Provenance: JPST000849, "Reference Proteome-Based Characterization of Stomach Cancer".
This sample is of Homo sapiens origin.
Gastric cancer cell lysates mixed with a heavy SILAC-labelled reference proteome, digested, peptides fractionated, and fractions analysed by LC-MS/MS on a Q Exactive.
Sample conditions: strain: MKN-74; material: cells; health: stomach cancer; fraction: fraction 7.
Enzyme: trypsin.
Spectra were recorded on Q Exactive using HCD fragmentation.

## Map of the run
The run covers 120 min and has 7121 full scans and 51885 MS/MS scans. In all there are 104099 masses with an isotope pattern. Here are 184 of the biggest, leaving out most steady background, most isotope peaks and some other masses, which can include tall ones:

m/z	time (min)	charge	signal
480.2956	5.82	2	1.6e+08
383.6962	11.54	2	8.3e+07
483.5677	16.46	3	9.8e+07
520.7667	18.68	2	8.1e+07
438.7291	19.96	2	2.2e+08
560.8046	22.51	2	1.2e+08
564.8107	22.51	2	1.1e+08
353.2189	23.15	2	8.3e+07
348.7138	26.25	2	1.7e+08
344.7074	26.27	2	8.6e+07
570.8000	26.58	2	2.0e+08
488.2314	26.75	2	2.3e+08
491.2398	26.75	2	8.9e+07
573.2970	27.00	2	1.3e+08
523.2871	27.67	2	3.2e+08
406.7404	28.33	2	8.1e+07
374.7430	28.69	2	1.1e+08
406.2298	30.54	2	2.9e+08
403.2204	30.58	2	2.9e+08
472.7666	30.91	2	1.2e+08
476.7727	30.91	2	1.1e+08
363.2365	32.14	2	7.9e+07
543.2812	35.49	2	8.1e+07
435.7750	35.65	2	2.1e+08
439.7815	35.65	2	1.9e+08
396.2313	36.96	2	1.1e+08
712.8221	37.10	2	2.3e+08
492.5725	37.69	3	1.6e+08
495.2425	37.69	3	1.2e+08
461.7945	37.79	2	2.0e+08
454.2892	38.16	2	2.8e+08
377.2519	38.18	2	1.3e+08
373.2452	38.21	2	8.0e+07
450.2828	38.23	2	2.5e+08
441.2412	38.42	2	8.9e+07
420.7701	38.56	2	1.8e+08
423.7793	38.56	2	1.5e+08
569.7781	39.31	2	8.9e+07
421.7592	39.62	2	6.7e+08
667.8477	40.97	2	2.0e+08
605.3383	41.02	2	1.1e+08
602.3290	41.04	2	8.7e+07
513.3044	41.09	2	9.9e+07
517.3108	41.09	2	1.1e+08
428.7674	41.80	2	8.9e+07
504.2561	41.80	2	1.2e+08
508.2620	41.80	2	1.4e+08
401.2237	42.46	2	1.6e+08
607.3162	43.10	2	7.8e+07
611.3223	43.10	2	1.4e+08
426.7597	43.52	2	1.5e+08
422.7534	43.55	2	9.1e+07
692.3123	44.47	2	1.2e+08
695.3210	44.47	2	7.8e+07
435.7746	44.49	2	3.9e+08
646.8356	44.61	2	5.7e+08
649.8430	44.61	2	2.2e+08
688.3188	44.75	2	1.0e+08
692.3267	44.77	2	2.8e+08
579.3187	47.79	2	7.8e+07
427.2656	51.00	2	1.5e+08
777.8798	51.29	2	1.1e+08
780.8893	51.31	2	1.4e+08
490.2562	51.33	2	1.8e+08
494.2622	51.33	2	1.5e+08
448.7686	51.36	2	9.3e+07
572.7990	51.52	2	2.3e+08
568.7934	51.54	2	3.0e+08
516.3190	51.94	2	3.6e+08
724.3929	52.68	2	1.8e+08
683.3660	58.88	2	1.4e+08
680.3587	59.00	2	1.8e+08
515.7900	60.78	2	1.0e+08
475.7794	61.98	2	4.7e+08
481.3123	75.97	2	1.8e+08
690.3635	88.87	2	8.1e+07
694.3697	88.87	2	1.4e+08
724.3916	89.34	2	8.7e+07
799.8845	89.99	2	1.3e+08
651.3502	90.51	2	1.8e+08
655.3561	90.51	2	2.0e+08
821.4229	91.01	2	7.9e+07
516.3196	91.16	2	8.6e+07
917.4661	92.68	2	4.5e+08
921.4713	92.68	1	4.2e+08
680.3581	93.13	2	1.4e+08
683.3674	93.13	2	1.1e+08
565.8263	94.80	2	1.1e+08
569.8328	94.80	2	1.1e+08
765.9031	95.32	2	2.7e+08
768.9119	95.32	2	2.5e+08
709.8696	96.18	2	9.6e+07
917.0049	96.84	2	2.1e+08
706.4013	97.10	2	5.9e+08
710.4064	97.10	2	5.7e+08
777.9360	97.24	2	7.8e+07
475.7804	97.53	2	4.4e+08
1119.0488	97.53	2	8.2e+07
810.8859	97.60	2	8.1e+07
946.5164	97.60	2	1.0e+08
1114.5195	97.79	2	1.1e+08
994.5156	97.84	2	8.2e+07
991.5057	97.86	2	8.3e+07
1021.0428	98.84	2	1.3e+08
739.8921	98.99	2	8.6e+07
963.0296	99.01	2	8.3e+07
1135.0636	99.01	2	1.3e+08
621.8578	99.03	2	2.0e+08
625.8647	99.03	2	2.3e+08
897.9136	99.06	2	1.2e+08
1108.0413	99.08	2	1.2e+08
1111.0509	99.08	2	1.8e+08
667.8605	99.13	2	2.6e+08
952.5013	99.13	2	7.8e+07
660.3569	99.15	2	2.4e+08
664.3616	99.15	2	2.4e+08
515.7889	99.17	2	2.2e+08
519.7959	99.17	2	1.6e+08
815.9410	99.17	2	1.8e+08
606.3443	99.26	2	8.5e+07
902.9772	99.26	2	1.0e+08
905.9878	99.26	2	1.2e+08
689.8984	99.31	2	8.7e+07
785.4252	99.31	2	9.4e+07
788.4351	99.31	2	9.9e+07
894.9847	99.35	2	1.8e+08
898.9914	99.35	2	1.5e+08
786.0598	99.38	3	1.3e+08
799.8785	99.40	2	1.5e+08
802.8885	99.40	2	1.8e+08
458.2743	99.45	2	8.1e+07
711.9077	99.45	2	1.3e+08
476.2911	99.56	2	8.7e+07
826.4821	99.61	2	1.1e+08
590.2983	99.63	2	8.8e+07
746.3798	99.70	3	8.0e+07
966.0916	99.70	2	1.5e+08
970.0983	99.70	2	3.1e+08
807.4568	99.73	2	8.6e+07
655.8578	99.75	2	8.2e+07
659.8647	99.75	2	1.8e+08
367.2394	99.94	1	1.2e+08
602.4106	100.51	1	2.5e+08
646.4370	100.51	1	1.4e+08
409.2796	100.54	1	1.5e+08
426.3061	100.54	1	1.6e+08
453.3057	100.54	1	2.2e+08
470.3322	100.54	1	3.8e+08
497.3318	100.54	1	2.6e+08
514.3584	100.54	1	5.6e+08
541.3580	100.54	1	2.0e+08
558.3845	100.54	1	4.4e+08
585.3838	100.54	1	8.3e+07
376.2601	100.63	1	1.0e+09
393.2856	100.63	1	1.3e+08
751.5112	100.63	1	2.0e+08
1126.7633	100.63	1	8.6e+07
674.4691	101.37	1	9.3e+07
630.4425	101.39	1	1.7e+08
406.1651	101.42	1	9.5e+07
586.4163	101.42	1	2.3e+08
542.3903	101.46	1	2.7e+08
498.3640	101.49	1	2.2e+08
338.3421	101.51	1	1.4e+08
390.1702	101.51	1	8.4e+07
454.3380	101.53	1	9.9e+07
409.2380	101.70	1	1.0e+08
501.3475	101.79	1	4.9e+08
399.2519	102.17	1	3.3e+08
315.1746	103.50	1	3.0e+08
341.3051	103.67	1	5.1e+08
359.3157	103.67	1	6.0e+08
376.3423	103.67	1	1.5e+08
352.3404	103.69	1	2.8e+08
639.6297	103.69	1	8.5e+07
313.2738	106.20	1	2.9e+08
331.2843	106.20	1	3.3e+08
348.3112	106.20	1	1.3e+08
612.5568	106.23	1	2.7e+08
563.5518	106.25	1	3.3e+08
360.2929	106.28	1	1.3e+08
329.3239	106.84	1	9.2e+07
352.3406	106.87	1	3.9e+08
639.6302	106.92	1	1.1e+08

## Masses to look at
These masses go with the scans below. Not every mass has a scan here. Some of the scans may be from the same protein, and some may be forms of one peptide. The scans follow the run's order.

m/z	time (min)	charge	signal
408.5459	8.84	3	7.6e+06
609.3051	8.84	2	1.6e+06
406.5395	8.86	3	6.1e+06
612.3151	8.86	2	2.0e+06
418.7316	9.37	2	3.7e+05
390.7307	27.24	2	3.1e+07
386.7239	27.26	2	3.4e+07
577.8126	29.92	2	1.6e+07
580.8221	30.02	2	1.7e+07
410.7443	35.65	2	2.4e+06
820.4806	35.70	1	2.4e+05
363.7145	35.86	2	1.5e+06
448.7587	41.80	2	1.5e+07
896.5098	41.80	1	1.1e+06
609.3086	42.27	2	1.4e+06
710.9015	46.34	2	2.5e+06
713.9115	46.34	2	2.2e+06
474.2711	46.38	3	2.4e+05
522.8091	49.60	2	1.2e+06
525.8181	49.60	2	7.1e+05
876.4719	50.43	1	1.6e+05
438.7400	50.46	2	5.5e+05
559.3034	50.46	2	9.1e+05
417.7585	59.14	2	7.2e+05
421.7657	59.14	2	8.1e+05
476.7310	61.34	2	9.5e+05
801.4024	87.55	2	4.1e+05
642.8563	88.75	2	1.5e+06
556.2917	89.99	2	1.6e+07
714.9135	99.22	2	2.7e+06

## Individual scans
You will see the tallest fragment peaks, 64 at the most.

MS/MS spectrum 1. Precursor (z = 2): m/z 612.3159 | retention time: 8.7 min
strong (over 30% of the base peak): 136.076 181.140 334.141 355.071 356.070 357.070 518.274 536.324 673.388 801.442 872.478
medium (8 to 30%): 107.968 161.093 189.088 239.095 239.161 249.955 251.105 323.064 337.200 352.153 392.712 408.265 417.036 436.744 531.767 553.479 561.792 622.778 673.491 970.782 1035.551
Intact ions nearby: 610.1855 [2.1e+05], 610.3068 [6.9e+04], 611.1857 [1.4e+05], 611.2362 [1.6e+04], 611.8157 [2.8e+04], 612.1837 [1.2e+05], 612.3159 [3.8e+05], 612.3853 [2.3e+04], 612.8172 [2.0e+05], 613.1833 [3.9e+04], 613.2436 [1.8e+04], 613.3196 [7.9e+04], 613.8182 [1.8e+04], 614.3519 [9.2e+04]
Marked peaks: y1 181.140 | y3 408.265 | y4 536.324 | y5 673.388 | y5 2+ 337.200 | y6 801.442 | y7 872.478 | y7 2+ 436.744 | y8 1035.551 | y8 2+ 518.274 | y9 2+ 561.792 | b2 189.088 | b3 352.153 | y6-NH3 2+ 392.712 | b3-H2O 334.141 | a2 161.093 | internal-SY 251.105 | imm Y 136.076
Peptide: TSYAQHQQVR[Label:13C(6)] (almost certain, 99%)

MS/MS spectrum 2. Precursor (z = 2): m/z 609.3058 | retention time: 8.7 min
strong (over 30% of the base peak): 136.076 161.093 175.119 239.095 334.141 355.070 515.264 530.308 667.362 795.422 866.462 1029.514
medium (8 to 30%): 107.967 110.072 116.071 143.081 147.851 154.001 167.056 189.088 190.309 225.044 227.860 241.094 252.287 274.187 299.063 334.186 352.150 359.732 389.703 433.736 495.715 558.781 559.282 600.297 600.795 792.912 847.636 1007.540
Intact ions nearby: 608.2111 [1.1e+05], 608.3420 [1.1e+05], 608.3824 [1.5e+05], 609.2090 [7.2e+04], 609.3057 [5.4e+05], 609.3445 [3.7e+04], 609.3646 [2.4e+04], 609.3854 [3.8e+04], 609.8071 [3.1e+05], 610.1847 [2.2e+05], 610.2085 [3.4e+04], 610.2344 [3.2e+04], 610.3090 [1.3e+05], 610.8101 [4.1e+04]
Against scan 1, the neutral mass is about 6.02 Da lighter. Recurring here: that scan's b2 and b3. Shifted by that mass, divided by the ion's charge: that scan's y1 to 175.119, y4 to 530.308, y5 to 667.362, y5 2+ to 334.186, y6 to 795.422.
Marked peaks: y1 175.119 | y2 274.187 | y4 530.308 | y5 667.362 | y5 2+ 334.186 | y6 795.422 | y7 866.462 | y7 2+ 433.736 | y8 1029.514 | y8 2+ 515.264 | y9 2+ 558.781 | b2 189.088 | b3 352.150 | y6-NH3 2+ 389.703 | b3-H2O 334.141 | a2 161.093 | p-H2O 2+ 600.297 | p-NH3 2+ 600.795 | imm H 110.072 | imm Y 136.076 | y9 2+ isotope 559.282
Peptide: TSYAQHQQVR (almost certain, 99%)

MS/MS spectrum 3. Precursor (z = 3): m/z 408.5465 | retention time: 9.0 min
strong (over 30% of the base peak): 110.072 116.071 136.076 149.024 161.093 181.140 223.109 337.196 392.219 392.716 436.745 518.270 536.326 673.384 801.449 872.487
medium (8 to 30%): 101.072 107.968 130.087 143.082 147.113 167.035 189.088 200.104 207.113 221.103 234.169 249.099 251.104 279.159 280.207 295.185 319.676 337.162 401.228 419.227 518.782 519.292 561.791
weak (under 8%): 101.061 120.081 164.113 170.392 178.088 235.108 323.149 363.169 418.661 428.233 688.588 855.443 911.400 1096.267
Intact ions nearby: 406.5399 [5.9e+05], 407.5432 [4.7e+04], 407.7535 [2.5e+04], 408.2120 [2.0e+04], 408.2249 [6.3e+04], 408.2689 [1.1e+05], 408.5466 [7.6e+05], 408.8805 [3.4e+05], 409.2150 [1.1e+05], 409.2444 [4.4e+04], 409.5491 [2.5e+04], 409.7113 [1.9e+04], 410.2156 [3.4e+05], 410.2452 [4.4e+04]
Same neutral mass as scan 1, at another charge and at about the same time. Shared peaks include that scan's y4, y5, y5 2+, y6, y7, y7 2+, y8 2+ and y9 2+.
Marked peaks: y1 181.140 | y2 280.207 | y4 536.326 | y5 673.384 | y5 2+ 337.196 | y6 801.449 | y6 2+ 401.228 | y7 872.487 | y7 2+ 436.745 | y8 2+ 518.270 | y9 2+ 561.791 | b2 189.088 | y1-NH3 164.113 | y4-NH3 519.292 | y6-NH3 2+ 392.716 | y7-NH3 855.443 | y7-NH3 2+ 428.233 | a2 161.093 | internal-AQ 200.104 | internal-YA-CO 207.113 | internal-SY-CO 223.109 | internal-YA 235.108 | internal-SY 251.104 | internal-AQH 337.162 | internal-YAQ 363.169 | imm Q 101.072 | imm H 110.072 | imm Y 136.076
Peptide: TSYAQHQQVR[Label:13C(6)] (almost certain, 99%)

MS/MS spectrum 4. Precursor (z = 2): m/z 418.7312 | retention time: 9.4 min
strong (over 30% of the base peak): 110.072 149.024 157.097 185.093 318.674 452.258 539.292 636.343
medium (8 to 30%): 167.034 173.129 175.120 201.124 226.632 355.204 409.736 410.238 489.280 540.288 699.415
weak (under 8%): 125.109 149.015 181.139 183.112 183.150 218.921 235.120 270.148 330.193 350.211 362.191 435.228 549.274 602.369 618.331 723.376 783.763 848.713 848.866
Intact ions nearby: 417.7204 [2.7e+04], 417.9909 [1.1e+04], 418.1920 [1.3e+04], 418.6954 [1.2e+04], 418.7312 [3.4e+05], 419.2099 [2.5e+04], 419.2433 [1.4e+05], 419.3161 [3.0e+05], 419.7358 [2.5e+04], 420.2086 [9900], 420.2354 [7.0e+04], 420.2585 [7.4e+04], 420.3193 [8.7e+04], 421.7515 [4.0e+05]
Marked peaks: y1 181.139 | y3 355.204 | y4 452.258 | y4 2+ 226.632 | y5 539.292 | y5 2+ 270.148 | y6 636.343 | y6 2+ 318.674 | y7 723.376 | y7 2+ 362.191 | b2 201.124 | y4-NH3 435.228 | y6-H2O 618.331 | b2-H2O 183.112 | a2 173.129 | internal-SP-CO 157.097 | internal-SP 185.093
Peptide: LSPSPSSR[Label:13C(6)] (almost certain, 99%)

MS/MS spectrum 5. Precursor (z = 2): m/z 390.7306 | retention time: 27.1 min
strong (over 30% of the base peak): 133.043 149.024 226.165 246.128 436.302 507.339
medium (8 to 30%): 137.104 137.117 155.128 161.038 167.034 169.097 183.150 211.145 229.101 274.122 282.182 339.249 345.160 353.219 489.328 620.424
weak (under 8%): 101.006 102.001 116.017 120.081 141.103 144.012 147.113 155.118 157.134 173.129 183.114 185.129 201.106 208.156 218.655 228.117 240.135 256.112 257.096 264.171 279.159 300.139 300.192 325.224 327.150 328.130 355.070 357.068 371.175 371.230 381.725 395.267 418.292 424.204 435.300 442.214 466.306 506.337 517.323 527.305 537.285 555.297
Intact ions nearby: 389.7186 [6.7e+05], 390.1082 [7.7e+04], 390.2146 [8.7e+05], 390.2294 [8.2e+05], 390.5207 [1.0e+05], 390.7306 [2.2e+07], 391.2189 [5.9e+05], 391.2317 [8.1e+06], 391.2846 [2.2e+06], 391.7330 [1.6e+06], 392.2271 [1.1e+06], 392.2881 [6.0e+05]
Marked peaks: y1 155.128 | y3 339.249 | y4 436.302 | y4 2+ 218.655 | y5 507.339 | b3 274.122 | b4 345.160 | b5 442.214 | y1-H2O 137.117 | y4-H2O 418.292 | b3-H2O 256.112 | b4-H2O 327.150 | b5-H2O 424.204 | a3 246.128 | p-H2O 2+ 381.725 | internal-AP-CO 141.103 | internal-AL-CO 157.134 | internal-AP 169.097 | internal-AL 185.129 | internal-AAP 240.135 | internal-PAL 282.182 | internal-APAL 353.219
Peptide: MAAAPALK[Label:13C(6)15N(2)] (more likely than not, 75%) or MAAAPLAK[Label:13C(6)15N(2)] (less likely, 15%)

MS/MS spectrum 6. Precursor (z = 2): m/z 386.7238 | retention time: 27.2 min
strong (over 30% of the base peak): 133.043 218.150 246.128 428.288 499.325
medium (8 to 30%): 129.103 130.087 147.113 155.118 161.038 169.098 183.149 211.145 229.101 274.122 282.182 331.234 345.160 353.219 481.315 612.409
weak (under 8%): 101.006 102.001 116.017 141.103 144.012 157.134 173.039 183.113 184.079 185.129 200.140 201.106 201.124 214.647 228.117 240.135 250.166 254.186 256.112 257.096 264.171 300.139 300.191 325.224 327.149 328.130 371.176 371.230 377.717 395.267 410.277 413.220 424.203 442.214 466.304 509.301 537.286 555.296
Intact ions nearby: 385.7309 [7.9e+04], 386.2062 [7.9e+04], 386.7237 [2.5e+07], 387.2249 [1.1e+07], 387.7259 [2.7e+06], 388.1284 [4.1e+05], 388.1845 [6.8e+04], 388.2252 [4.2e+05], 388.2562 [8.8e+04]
Marked peaks: y1 147.113 | y3 331.234 | y4 428.288 | y4 2+ 214.647 | y5 499.325 | y5 2+ 250.166 | b3 274.122 | b4 345.160 | b5 442.214 | y1-H2O 129.103 | y1-NH3 130.087 | y4-H2O 410.277 | b3-H2O 256.112 | b4-H2O 327.149 | b5-H2O 424.203 | a3 246.128 | p-H2O 2+ 377.717 | internal-AP-CO 141.103 | internal-AL-CO 157.134 | internal-AP 169.098 | internal-AL 185.129 | internal-AAP 240.135 | internal-PAL 282.182 | internal-APAL 353.219
Peptide: MAAAPALK (about even, 45%) or MAAAPLAK (less likely, 30%)

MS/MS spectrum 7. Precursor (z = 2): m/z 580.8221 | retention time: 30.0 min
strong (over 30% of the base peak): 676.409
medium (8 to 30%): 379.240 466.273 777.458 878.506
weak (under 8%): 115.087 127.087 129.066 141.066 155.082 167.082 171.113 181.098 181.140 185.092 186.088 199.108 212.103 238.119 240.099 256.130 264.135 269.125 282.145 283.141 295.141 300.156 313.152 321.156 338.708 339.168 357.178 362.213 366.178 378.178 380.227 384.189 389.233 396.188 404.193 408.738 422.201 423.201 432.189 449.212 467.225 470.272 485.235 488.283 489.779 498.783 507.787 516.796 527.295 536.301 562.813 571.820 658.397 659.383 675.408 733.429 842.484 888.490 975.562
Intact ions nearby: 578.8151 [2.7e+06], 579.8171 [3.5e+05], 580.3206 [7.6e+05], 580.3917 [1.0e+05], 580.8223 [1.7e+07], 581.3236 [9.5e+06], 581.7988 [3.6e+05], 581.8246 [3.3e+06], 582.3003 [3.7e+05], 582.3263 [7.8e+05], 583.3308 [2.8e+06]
Marked peaks: y1 181.140 | y3 379.240 | y4 466.273 | y6 676.409 | y6 2+ 338.708 | y7 777.458 | y7 2+ 389.233 | y8 878.506 | y9 975.562 | y9 2+ 488.283 | y10 2+ 516.796 | b2 129.066 | b3 186.088 | b4 283.141 | b5 384.189 | b6 485.235 | y3-NH3 362.213 | y6-H2O 658.397 | y6-NH3 659.383 | y7-H2O 2+ 380.227 | y10-H2O 2+ 507.787 | y11-H2O 2+ 536.301 | b5-H2O 366.178 | b6-H2O 467.225 | p-H2O 2+ 571.820 | internal-GP-CO 127.087 | internal-GP 155.082 | internal-SP-H2O 167.082 | internal-PT-CO 171.113 | internal-PT-H2O 181.098 | internal-SP 185.092 | internal-PT 199.108 | internal-GGP 212.103 | internal-GPT-H2O 238.119 | internal-GPT 256.130 | internal-PTT-H2O 282.145 | internal-PTT 300.156 | internal-GGPT 313.152 | internal-GPTT 357.178
Peptide: AGGPTTPLSPTR[Label:13C(6)] (almost certain, 99%)

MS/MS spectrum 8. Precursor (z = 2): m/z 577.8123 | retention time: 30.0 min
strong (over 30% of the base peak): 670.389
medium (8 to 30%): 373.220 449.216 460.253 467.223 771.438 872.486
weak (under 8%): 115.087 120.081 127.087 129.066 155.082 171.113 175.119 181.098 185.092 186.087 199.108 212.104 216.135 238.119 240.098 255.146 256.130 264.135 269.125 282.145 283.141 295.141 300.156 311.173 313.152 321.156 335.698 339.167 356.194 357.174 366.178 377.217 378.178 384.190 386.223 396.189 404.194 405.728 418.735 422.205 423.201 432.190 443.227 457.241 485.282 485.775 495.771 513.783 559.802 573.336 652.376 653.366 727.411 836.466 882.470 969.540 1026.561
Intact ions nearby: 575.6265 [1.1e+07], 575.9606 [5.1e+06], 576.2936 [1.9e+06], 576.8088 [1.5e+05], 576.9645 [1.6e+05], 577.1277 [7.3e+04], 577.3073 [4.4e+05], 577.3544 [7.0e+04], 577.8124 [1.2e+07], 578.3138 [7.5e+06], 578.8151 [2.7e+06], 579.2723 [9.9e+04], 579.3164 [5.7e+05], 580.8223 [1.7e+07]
Compared with scan 7, this peptide measures about 6.02 Da lighter. The peaks in common include scan 7's b2, b3, b4 and b5. Moved by the same mass, divided by the ion's charge: scan 7's y1 to 175.119, y3 to 373.220, y4 to 460.253, y6 to 670.389, y6 2+ to 335.698.
Marked peaks: y1 175.119 | y3 373.220 | y4 460.253 | y5 573.336 | y6 670.389 | y6 2+ 335.698 | y7 771.438 | y7 2+ 386.223 | y8 872.486 | y9 969.540 | y10 1026.561 | y10 2+ 513.783 | b2 129.066 | b3 186.087 | b4 283.141 | b5 384.190 | y3-NH3 356.194 | y4-NH3 443.227 | y6-H2O 652.376 | y6-NH3 653.366 | y7-H2O 2+ 377.217 | b5-H2O 366.178 | b6-H2O 467.223 | a4 255.146 | internal-GP-CO 127.087 | internal-GP 155.082 | internal-PT-CO 171.113 | internal-PT-H2O 181.098 | internal-SP 185.092 | internal-PT 199.108 | internal-GGP 212.104 | internal-GPT-H2O 238.119 | internal-GPT 256.130 | internal-PTT-H2O 282.145 | internal-PTT 300.156 | internal-GGPT 313.152
Peptide: AGGPTTPLSPTR (almost certain, 99%)

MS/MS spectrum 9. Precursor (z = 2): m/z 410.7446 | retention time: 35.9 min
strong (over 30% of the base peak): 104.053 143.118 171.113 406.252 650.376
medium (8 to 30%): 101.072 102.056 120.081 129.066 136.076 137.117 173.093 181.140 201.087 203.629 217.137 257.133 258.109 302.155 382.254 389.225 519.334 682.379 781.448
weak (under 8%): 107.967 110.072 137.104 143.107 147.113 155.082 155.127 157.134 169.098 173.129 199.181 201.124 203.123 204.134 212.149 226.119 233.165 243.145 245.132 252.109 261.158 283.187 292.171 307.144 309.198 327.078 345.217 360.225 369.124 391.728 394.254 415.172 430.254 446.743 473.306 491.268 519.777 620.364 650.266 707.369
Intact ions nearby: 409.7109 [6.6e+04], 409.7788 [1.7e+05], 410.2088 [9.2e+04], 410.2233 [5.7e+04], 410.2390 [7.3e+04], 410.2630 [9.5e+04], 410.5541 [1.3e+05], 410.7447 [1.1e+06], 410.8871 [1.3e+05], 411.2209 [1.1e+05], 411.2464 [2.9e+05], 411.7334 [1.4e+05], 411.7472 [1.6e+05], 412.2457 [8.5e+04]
Marked peaks: y1 181.140 | y3 309.198 | y4 406.252 | y4 2+ 203.629 | y5 519.334 | y6 650.376 | b2 171.113 | b3 302.155 | y3-NH3 292.171 | y4-NH3 389.225 | a2 143.118 | internal-GA-CO 101.072 | internal-GA 129.066 | internal-PG 155.082 | internal-ML-CO 217.137 | internal-PGA 226.119 | internal-ML 245.132 | imm M 104.053
Peptide: AVMLPGAR[Label:13C(6)] (almost certain, 99%)

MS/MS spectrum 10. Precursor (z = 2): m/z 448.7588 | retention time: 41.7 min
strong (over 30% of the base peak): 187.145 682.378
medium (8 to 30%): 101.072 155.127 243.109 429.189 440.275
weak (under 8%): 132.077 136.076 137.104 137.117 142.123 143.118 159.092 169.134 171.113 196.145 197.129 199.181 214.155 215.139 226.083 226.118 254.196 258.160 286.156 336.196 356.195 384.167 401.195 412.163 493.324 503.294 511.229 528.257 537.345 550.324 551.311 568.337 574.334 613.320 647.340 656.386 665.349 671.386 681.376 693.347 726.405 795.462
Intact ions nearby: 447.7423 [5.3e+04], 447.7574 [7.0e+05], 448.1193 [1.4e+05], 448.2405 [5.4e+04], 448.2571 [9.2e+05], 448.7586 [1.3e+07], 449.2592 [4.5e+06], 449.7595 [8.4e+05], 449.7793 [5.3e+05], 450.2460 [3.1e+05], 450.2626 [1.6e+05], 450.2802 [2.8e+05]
Marked peaks: y1 155.127 | y2 254.196 | y3 440.275 | y4 568.337 | y5 682.378 | y6 795.462 | b2 215.139 | y1-H2O 137.117 | y4-H2O 550.324 | y4-NH3 551.311 | y5-NH3 665.349 | b2-H2O 197.129 | a2 187.145 | internal-NQ 243.109 | internal-WV-CO 258.160 | internal-WV 286.156 | internal-INQ 356.195 | internal-NQW 429.189 | internal-NQWV 528.257 | imm Q 101.072 | imm W 159.092
Peptide: TINQWVK[Label:13C(6)15N(2)] (almost certain, 99%)

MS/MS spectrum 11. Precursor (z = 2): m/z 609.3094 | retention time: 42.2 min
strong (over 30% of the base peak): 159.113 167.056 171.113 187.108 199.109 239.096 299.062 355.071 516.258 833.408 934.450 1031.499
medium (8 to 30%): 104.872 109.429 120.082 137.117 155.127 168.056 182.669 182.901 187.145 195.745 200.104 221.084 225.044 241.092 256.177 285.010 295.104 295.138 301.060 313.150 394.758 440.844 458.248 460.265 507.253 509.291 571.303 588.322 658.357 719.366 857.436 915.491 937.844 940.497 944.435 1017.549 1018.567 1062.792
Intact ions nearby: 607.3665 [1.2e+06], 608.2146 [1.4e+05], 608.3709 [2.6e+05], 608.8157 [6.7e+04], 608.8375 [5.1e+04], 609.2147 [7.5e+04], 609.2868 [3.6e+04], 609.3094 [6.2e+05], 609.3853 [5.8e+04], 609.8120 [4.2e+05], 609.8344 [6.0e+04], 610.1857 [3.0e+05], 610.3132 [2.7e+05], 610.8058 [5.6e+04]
Marked peaks: y1 155.127 | y2 256.177 | y4 460.265 | y5 588.322 | y6 719.366 | y7 833.408 | y8 934.450 | y9 2+ 516.258 | b2 187.108 | y1-H2O 137.117 | y5-NH3 571.303 | y9-H2O 2+ 507.253 | b9-H2O 944.435 | a2 159.113 | internal-PT-CO 171.113 | internal-PT 199.109 | internal-PTN-H2O 295.138 | internal-PTN 313.150 | imm F 120.082
Peptide: VSPTNMQGFTK[Label:13C(6)15N(2)] (almost certain, 99%)

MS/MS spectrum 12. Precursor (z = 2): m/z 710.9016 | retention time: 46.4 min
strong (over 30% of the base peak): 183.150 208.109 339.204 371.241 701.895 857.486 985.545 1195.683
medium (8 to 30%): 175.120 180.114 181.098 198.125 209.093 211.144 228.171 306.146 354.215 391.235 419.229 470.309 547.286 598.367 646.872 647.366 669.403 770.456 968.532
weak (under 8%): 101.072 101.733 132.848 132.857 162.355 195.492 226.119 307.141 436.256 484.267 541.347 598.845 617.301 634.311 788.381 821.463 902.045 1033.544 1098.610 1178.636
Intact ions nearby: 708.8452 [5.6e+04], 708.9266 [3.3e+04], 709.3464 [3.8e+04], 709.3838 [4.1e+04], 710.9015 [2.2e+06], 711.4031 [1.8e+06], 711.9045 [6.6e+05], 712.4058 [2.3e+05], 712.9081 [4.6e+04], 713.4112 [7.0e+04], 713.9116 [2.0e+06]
Marked peaks: y1 175.120 | y3 371.241 | y4 470.309 | y5 541.347 | y6 598.367 | y7 669.403 | y8 770.456 | y9 857.486 | y10 985.545 | y12 1195.683 | y13 2+ 646.872 | b2 226.119 | b4 436.256 | y3-NH3 354.215 | y10-H2O 2+ 484.267 | b2-H2O 208.109 | b2-NH3 209.093 | b3-NH3 306.146 | b4-NH3 419.229 | b5-NH3 547.286 | b11-NH3 1033.544 | a1 101.072 | a2 198.125 | p-H2O 2+ 701.895 | internal-PI-CO 183.150 | internal-PI 211.144 | internal-PIQ 339.204
Peptide: QPPIQSTAGAVPVR (almost certain, 99%)

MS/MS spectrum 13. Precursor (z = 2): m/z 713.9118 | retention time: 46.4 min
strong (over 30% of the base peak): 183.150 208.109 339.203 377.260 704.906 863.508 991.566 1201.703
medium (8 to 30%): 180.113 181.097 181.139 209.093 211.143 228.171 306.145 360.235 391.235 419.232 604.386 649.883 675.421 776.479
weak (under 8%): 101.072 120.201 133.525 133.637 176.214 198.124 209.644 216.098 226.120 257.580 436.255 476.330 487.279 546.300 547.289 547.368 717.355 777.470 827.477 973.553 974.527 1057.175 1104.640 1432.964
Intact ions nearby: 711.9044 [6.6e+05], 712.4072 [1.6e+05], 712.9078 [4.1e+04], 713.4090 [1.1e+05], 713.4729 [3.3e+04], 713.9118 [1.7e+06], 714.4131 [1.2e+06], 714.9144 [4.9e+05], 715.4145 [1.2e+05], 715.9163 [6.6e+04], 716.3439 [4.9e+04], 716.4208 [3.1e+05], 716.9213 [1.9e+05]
Compared with scan 12, this peptide measures about 6.02 Da heavier. Recurring here: scan 12's b2 and b4. Shifted by that mass: that scan's y1 to 181.139, y3 to 377.260, y4 to 476.330, y5 to 547.368, y6 to 604.386.
Marked peaks: y1 181.139 | y3 377.260 | y4 476.330 | y5 547.368 | y6 604.386 | y7 675.421 | y8 776.479 | y9 863.508 | y10 991.566 | y11 1104.640 | y12 1201.703 | y13 2+ 649.883 | b2 226.120 | b4 436.255 | y3-NH3 360.235 | y10-H2O 973.553 | y10-NH3 974.527 | y10-H2O 2+ 487.279 | b2-H2O 208.109 | b2-NH3 209.093 | b3-NH3 306.145 | b4-NH3 419.232 | b5-H2O 546.300 | b5-NH3 547.289 | a1 101.072 | a2 198.124 | p-H2O 2+ 704.906 | internal-PI-CO 183.150 | internal-PI 211.143 | internal-QS 216.098 | internal-PIQ 339.203
Peptide: QPPIQSTAGAVPVR[Label:13C(6)] (almost certain, 99%)

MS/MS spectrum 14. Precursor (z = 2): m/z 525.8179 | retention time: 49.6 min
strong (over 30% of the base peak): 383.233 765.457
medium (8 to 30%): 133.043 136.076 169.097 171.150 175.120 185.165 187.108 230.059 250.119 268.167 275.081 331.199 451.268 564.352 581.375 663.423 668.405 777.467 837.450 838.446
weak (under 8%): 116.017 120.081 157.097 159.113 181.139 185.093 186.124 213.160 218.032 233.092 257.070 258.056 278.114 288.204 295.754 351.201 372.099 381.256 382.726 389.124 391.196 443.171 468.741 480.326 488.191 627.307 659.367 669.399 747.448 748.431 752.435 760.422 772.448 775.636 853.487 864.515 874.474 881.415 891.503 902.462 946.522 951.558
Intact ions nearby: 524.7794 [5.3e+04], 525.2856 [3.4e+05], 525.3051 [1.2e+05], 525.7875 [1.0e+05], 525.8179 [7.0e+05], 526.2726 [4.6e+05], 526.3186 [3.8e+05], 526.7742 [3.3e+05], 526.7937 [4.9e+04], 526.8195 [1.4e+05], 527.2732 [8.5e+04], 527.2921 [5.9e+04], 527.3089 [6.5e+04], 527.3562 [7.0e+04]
Marked peaks: y1 181.139 | y2 268.167 | y3 381.256 | y4 480.326 | y5 581.375 | y6 668.405 | y7 765.457 | y8 864.515 | y9 951.558 | b2 187.108 | b4 383.233 | y5-NH3 564.352 | y7-H2O 747.448 | y7-NH3 748.431 | b2-H2O 169.097 | a2 159.113 | internal-PS-CO 157.097 | internal-PS 185.093 | internal-VI-CO 185.165 | internal-VI 213.160
Peptide: VSVPSTVISR[Label:13C(6)] (almost certain, 99%)

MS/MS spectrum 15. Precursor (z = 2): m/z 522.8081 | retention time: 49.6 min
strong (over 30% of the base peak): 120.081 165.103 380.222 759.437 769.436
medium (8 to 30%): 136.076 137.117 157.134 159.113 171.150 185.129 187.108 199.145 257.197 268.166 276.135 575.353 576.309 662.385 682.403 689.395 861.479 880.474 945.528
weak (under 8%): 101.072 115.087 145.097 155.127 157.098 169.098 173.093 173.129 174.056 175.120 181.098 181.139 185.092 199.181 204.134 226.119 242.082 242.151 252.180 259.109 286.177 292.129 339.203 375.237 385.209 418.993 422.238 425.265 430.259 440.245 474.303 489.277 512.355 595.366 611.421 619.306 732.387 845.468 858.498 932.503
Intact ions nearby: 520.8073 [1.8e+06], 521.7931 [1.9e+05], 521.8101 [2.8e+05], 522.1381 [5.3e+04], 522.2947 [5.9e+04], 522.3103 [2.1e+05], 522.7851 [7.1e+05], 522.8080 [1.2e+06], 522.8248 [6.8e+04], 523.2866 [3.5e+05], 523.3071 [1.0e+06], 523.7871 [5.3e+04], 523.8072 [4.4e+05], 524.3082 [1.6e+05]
Compared with scan 14, this peptide measures about 6.02 Da lighter. Recurring here: scan 14's b2. Shifted by that mass: scan 14's y1 to 175.120, y3 to 375.237, y4 to 474.303, y5 to 575.353, y6 to 662.385.
Marked peaks: y1 175.120 | y3 375.237 | y4 474.303 | y5 575.353 | y6 662.385 | y7 759.437 | y7 2+ 380.222 | y8 858.498 | b2 187.108 | b3 286.177 | b2-H2O 169.098 | b3-H2O 268.166 | a2 159.113 | internal-VPST 385.209
Peptide: VSVPSTVISR (almost certain, 99%)

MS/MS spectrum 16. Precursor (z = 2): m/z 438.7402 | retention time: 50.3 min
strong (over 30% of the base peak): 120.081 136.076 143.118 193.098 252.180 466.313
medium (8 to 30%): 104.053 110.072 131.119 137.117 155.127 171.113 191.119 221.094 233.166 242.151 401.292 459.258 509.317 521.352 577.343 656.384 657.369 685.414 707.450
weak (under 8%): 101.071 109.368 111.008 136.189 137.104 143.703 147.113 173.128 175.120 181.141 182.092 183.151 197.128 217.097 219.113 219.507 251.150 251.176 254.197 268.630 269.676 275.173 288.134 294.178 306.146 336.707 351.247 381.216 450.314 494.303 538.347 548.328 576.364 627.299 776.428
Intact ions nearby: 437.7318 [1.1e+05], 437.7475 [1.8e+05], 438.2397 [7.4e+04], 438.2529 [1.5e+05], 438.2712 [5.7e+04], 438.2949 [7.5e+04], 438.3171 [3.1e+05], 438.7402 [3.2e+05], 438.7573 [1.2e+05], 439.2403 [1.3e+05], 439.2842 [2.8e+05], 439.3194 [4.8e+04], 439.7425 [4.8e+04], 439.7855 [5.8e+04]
Marked peaks: y1 155.127 | y2 252.180 | y3 351.247 | y5 509.317 | y6 656.384 | b2 221.094 | y1-H2O 137.117 | a2 193.098 | internal-AV-CO 143.118 | internal-AV 171.113 | internal-VP 197.128 | internal-FSA-H2O 288.134 | internal-FSA 306.146 | imm F 120.081 | imm Y 136.076
Peptide: GYFSAVPK[Label:13C(6)15N(2)] (almost certain, 99%)

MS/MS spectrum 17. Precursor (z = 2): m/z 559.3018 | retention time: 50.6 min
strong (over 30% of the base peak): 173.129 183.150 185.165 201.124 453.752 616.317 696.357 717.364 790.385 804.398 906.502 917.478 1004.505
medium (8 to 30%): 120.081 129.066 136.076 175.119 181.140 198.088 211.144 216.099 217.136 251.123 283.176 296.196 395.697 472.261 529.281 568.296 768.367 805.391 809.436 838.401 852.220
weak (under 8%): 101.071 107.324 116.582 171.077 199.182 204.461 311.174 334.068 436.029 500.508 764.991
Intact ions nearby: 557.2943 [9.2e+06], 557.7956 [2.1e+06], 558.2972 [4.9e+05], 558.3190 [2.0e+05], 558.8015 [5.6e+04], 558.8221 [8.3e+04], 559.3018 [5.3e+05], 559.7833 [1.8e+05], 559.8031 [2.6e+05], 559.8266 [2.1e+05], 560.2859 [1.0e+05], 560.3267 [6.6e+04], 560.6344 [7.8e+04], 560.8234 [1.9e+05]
Marked peaks: y1 181.140 | y4 472.261 | y5 529.281 | y6 616.317 | y7 717.364 | y8 804.398 | y9 917.478 | y10 1004.505 | b2 201.124 | b9 790.385 | b3-H2O 296.196 | a2 173.129 | imm F 120.081
Peptide: ISISTSGGSFR[Label:13C(6)] (almost certain, 99%)

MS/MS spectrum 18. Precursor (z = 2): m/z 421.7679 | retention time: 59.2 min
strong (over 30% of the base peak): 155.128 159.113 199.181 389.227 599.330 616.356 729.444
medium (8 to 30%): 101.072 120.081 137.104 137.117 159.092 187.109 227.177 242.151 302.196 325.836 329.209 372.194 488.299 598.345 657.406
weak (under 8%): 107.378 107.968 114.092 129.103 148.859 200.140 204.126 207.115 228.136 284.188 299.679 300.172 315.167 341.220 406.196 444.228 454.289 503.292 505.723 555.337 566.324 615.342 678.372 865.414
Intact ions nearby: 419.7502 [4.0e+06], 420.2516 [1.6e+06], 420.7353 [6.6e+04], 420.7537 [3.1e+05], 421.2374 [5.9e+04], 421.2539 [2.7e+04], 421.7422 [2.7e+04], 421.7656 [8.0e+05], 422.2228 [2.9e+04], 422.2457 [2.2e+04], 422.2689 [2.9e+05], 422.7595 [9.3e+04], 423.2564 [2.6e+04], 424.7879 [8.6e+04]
Marked peaks: y1 155.128 | y2 302.196 | y3 389.227 | y4 488.299 | y5 616.356 | y6 729.444 | b2 227.177 | y1-H2O 137.117 | y2-H2O 284.188 | y5-H2O 598.345 | y5-NH3 599.330 | y5-H2O 2+ 299.679 | y5-NH3 2+ 300.172 | a2 199.181 | internal-VS-CO 159.113 | internal-VS 187.109 | internal-QV-CO 200.140 | internal-QV 228.136 | internal-LQ 242.151 | internal-QVS 315.167 | internal-LQV 341.220 | imm Q 101.072 | imm F 120.081
Peptide: ILQVSFK[Label:13C(6)15N(2)] (almost certain, 99%)

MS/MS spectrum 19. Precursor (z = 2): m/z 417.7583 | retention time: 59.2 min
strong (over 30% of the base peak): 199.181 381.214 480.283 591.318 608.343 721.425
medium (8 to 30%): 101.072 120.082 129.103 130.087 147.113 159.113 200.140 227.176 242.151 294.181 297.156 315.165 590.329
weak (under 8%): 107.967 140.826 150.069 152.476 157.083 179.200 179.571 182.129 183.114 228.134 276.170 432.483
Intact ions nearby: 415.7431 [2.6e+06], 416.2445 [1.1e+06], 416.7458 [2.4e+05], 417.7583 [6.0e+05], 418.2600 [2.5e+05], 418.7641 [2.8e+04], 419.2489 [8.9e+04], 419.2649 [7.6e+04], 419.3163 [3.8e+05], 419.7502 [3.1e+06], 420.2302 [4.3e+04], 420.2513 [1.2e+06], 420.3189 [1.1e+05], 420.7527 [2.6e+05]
Compared with scan 18, this peptide measures about 8.02 Da lighter. The peaks in common include that scan's b2. Shifted by that mass: scan 18's y1 to 147.113, y2 to 294.181, y3 to 381.214, y4 to 480.283, y5 to 608.343.
Marked peaks: y1 147.113 | y2 294.181 | y3 381.214 | y4 480.283 | y5 608.343 | y6 721.425 | b2 227.176 | y1-H2O 129.103 | y1-NH3 130.087 | y2-H2O 276.170 | y5-H2O 590.329 | y5-NH3 591.318 | a2 199.181 | internal-QV-CO 200.140 | internal-QV 228.134 | internal-LQ 242.151 | internal-QVS-H2O 297.156 | internal-QVS 315.165 | imm Q 101.072 | imm F 120.082
Peptide: ILQVSFK (almost certain, 99%)

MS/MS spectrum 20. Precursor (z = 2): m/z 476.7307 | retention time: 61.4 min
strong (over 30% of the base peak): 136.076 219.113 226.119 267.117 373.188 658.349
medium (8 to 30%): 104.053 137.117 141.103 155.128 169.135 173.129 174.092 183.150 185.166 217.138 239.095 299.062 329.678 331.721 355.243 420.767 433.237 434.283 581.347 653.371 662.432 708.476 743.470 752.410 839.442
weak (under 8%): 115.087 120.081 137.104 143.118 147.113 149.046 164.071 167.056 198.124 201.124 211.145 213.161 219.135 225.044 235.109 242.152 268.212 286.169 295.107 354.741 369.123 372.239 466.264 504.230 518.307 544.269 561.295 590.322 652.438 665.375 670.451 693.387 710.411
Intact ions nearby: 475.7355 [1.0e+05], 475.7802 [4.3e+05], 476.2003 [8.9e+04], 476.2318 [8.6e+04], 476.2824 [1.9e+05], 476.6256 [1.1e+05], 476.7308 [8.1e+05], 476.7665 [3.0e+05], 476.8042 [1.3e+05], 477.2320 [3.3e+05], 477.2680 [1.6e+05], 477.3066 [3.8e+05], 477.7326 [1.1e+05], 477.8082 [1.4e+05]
Marked peaks: y1 155.128 | y2 286.169 | y3 433.237 | y4 561.295 | y5 658.349 | y5 2+ 329.678 | y1-H2O 137.117 | y4-NH3 544.269 | a2 267.117 | internal-PQF 373.188 | internal-MPQF 504.230 | imm M 104.053 | imm F 120.081 | imm Y 136.076
Peptide: YMPQFMK[Label:13C(6)15N(2)] (almost certain, 99%)

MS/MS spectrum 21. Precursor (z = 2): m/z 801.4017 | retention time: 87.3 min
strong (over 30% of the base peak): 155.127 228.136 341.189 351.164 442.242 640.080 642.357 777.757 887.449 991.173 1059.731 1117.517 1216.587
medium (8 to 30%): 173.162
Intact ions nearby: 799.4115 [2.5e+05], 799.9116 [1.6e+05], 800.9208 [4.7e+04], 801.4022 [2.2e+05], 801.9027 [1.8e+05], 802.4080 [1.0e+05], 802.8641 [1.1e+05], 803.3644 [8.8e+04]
Marked peaks: y1 155.127 | y3 341.189 | y4 442.242 | y6 642.357 | y8 887.449 | y10 1117.517 | y11 1216.587 | b2 228.136
Peptide: INGTVTENMSLTDAK[Label:13C(6)15N(2)] (almost certain, 99%)

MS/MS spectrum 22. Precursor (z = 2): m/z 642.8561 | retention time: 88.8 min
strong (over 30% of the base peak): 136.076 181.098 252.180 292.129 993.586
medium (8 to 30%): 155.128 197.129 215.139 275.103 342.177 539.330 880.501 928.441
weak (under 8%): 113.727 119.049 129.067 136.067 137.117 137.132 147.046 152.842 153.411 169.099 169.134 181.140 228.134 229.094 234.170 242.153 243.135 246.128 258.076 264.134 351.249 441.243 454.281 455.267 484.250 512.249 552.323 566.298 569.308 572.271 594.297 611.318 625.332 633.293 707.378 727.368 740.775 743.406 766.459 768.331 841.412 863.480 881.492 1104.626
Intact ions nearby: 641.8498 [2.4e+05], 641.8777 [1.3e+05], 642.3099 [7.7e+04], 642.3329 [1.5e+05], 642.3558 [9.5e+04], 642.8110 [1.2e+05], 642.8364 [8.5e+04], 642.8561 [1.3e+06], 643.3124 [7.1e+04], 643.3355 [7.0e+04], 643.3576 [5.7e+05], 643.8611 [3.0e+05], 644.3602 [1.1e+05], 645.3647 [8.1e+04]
Marked peaks: y1 155.128 | y2 252.180 | y3 351.249 | y5 539.330 | y7 766.459 | y8 880.501 | y9 993.586 | b2 292.129 | y1-H2O 137.117 | y2-H2O 234.170 | y8-NH3 863.480 | y10-NH3 1104.626 | y10-H2O 2+ 552.323 | b2-NH3 275.103 | a2 264.134 | internal-VP-CO 169.134 | internal-VP 197.129 | internal-IN 228.134 | internal-NN 229.094 | internal-QI 242.153 | internal-INN 342.177 | imm Y 136.076
Peptide: YQINNISTVPK[Label:13C(6)15N(2)] (almost certain, 99%)

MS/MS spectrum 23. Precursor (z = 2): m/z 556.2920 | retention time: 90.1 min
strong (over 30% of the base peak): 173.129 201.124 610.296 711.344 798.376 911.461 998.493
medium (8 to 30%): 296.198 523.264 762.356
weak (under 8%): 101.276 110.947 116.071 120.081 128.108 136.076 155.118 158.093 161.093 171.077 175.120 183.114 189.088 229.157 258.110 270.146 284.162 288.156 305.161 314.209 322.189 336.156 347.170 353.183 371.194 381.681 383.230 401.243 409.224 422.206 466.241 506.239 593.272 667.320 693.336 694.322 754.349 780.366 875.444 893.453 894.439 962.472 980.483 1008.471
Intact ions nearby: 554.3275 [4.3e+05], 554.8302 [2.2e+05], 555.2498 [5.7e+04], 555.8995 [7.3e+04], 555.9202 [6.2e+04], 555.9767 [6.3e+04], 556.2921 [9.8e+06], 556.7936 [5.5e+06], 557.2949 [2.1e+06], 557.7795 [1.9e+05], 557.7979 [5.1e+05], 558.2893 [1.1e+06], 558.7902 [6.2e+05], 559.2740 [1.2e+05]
Relative to scan 17, the neutral mass is about 6.02 Da lighter. Shared peaks include scan 17's b2. Moved by the same mass: that scan's y1 to 175.120, y4 to 466.241, y5 to 523.264, y6 to 610.296, y7 to 711.344.
Marked peaks: y1 175.120 | y2 322.189 | y3 409.224 | y4 466.241 | y5 523.264 | y6 610.296 | y7 711.344 | y8 798.376 | y9 911.461 | y10 998.493 | b2 201.124 | b3 314.209 | b4 401.243 | y1-NH3 158.093 | y2-NH3 305.161 | y5-NH3 506.239 | y6-NH3 593.272 | y7-H2O 693.336 | y7-NH3 694.322 | y7-H2O 2+ 347.170 | y8-H2O 780.366 | y9-H2O 893.453 | y9-NH3 894.439 | y10-H2O 980.483 | b2-H2O 183.114 | b3-H2O 296.198 | b4-H2O 383.230 | a2 173.129 | internal-ST-CO 161.093 | internal-ST-H2O 171.077 | internal-ST 189.088 | internal-SIS-H2O 270.146 | internal-SIS 288.156 | imm F 120.081
Peptide: ISISTSGGSFR (almost certain, 99%)

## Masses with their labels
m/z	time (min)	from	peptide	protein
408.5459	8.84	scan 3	TSYAQHQQVR[Label:13C(6)]	RPS3A
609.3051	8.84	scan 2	TSYAQHQQVR	RPS3A
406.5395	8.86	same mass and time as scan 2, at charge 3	TSYAQHQQVR	RPS3A
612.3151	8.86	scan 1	TSYAQHQQVR[Label:13C(6)]	RPS3A
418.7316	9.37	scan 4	LSPSPSSR[Label:13C(6)]	LMNB1 (or a close relative)
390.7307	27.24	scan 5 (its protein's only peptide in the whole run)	MAAAPALK[Label:13C(6)15N(2)] (uncertain)	MAN2C1, if the peptide is right (rests on one peptide)
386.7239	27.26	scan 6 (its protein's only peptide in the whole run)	MAAAPALK (only a guess)	MAN2C1, if the peptide is right (rests on one peptide)
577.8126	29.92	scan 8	AGGPTTPLSPTR	LMNB1
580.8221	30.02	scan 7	AGGPTTPLSPTR[Label:13C(6)]	LMNB1
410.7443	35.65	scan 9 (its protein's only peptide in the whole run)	AVMLPGAR[Label:13C(6)]	XRN2 (rests on one peptide)
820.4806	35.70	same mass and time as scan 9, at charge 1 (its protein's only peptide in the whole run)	AVMLPGAR[Label:13C(6)]	XRN2 (rests on one peptide)
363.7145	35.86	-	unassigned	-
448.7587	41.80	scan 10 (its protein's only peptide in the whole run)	TINQWVK[Label:13C(6)15N(2)]	SERPINB1 (rests on one peptide)
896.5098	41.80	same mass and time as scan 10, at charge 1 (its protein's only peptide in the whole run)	TINQWVK[Label:13C(6)15N(2)]	SERPINB1 (rests on one peptide)
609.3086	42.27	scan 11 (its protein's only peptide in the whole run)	VSPTNMQGFTK[Label:13C(6)15N(2)]	HDAC3 (rests on one peptide)
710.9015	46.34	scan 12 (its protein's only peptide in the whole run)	QPPIQSTAGAVPVR	MFAP1 (rests on one peptide)
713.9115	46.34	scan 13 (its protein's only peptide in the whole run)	QPPIQSTAGAVPVR[Label:13C(6)]	MFAP1 (rests on one peptide)
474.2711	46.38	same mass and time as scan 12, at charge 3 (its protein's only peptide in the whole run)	QPPIQSTAGAVPVR	MFAP1 (rests on one peptide)
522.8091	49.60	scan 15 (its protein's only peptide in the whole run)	VSVPSTVISR	ANKRD17 (rests on one peptide)
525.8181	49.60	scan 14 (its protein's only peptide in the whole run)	VSVPSTVISR[Label:13C(6)]	ANKRD17 (rests on one peptide)
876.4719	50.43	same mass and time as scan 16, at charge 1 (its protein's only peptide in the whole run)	GYFSAVPK[Label:13C(6)15N(2)]	RABGAP1 (rests on one peptide)
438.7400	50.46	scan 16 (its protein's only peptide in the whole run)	GYFSAVPK[Label:13C(6)15N(2)]	RABGAP1 (rests on one peptide)
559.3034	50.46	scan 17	ISISTSGGSFR[Label:13C(6)]	KRT5 (or a close relative), a contaminant
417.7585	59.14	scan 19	ILQVSFK	ELAVL1
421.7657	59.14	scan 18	ILQVSFK[Label:13C(6)15N(2)]	ELAVL1
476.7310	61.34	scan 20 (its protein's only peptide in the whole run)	YMPQFMK[Label:13C(6)15N(2)]	REXO2 (rests on one peptide)
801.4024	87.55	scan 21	INGTVTENMSLTDAK[Label:13C(6)15N(2)]	TJP1
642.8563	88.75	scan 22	YQINNISTVPK[Label:13C(6)15N(2)]	TJP1
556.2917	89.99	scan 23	ISISTSGGSFR	KRT5 (or a close relative), a contaminant
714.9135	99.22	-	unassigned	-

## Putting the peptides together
- Scans 4, 7 and 8: 2 peptides of Lamin-B1 (LMNB1, P20700). These scans cover residues 15-26 and 390-397 of its 586 residues. 1 of the peptides could also come from a close relative.
- Scans 21 and 22: 2 peptides of Tight junction protein 1 (TJP1, Q07157). These scans cover residues 232-246 and 1602-1612 of its 1748 residues.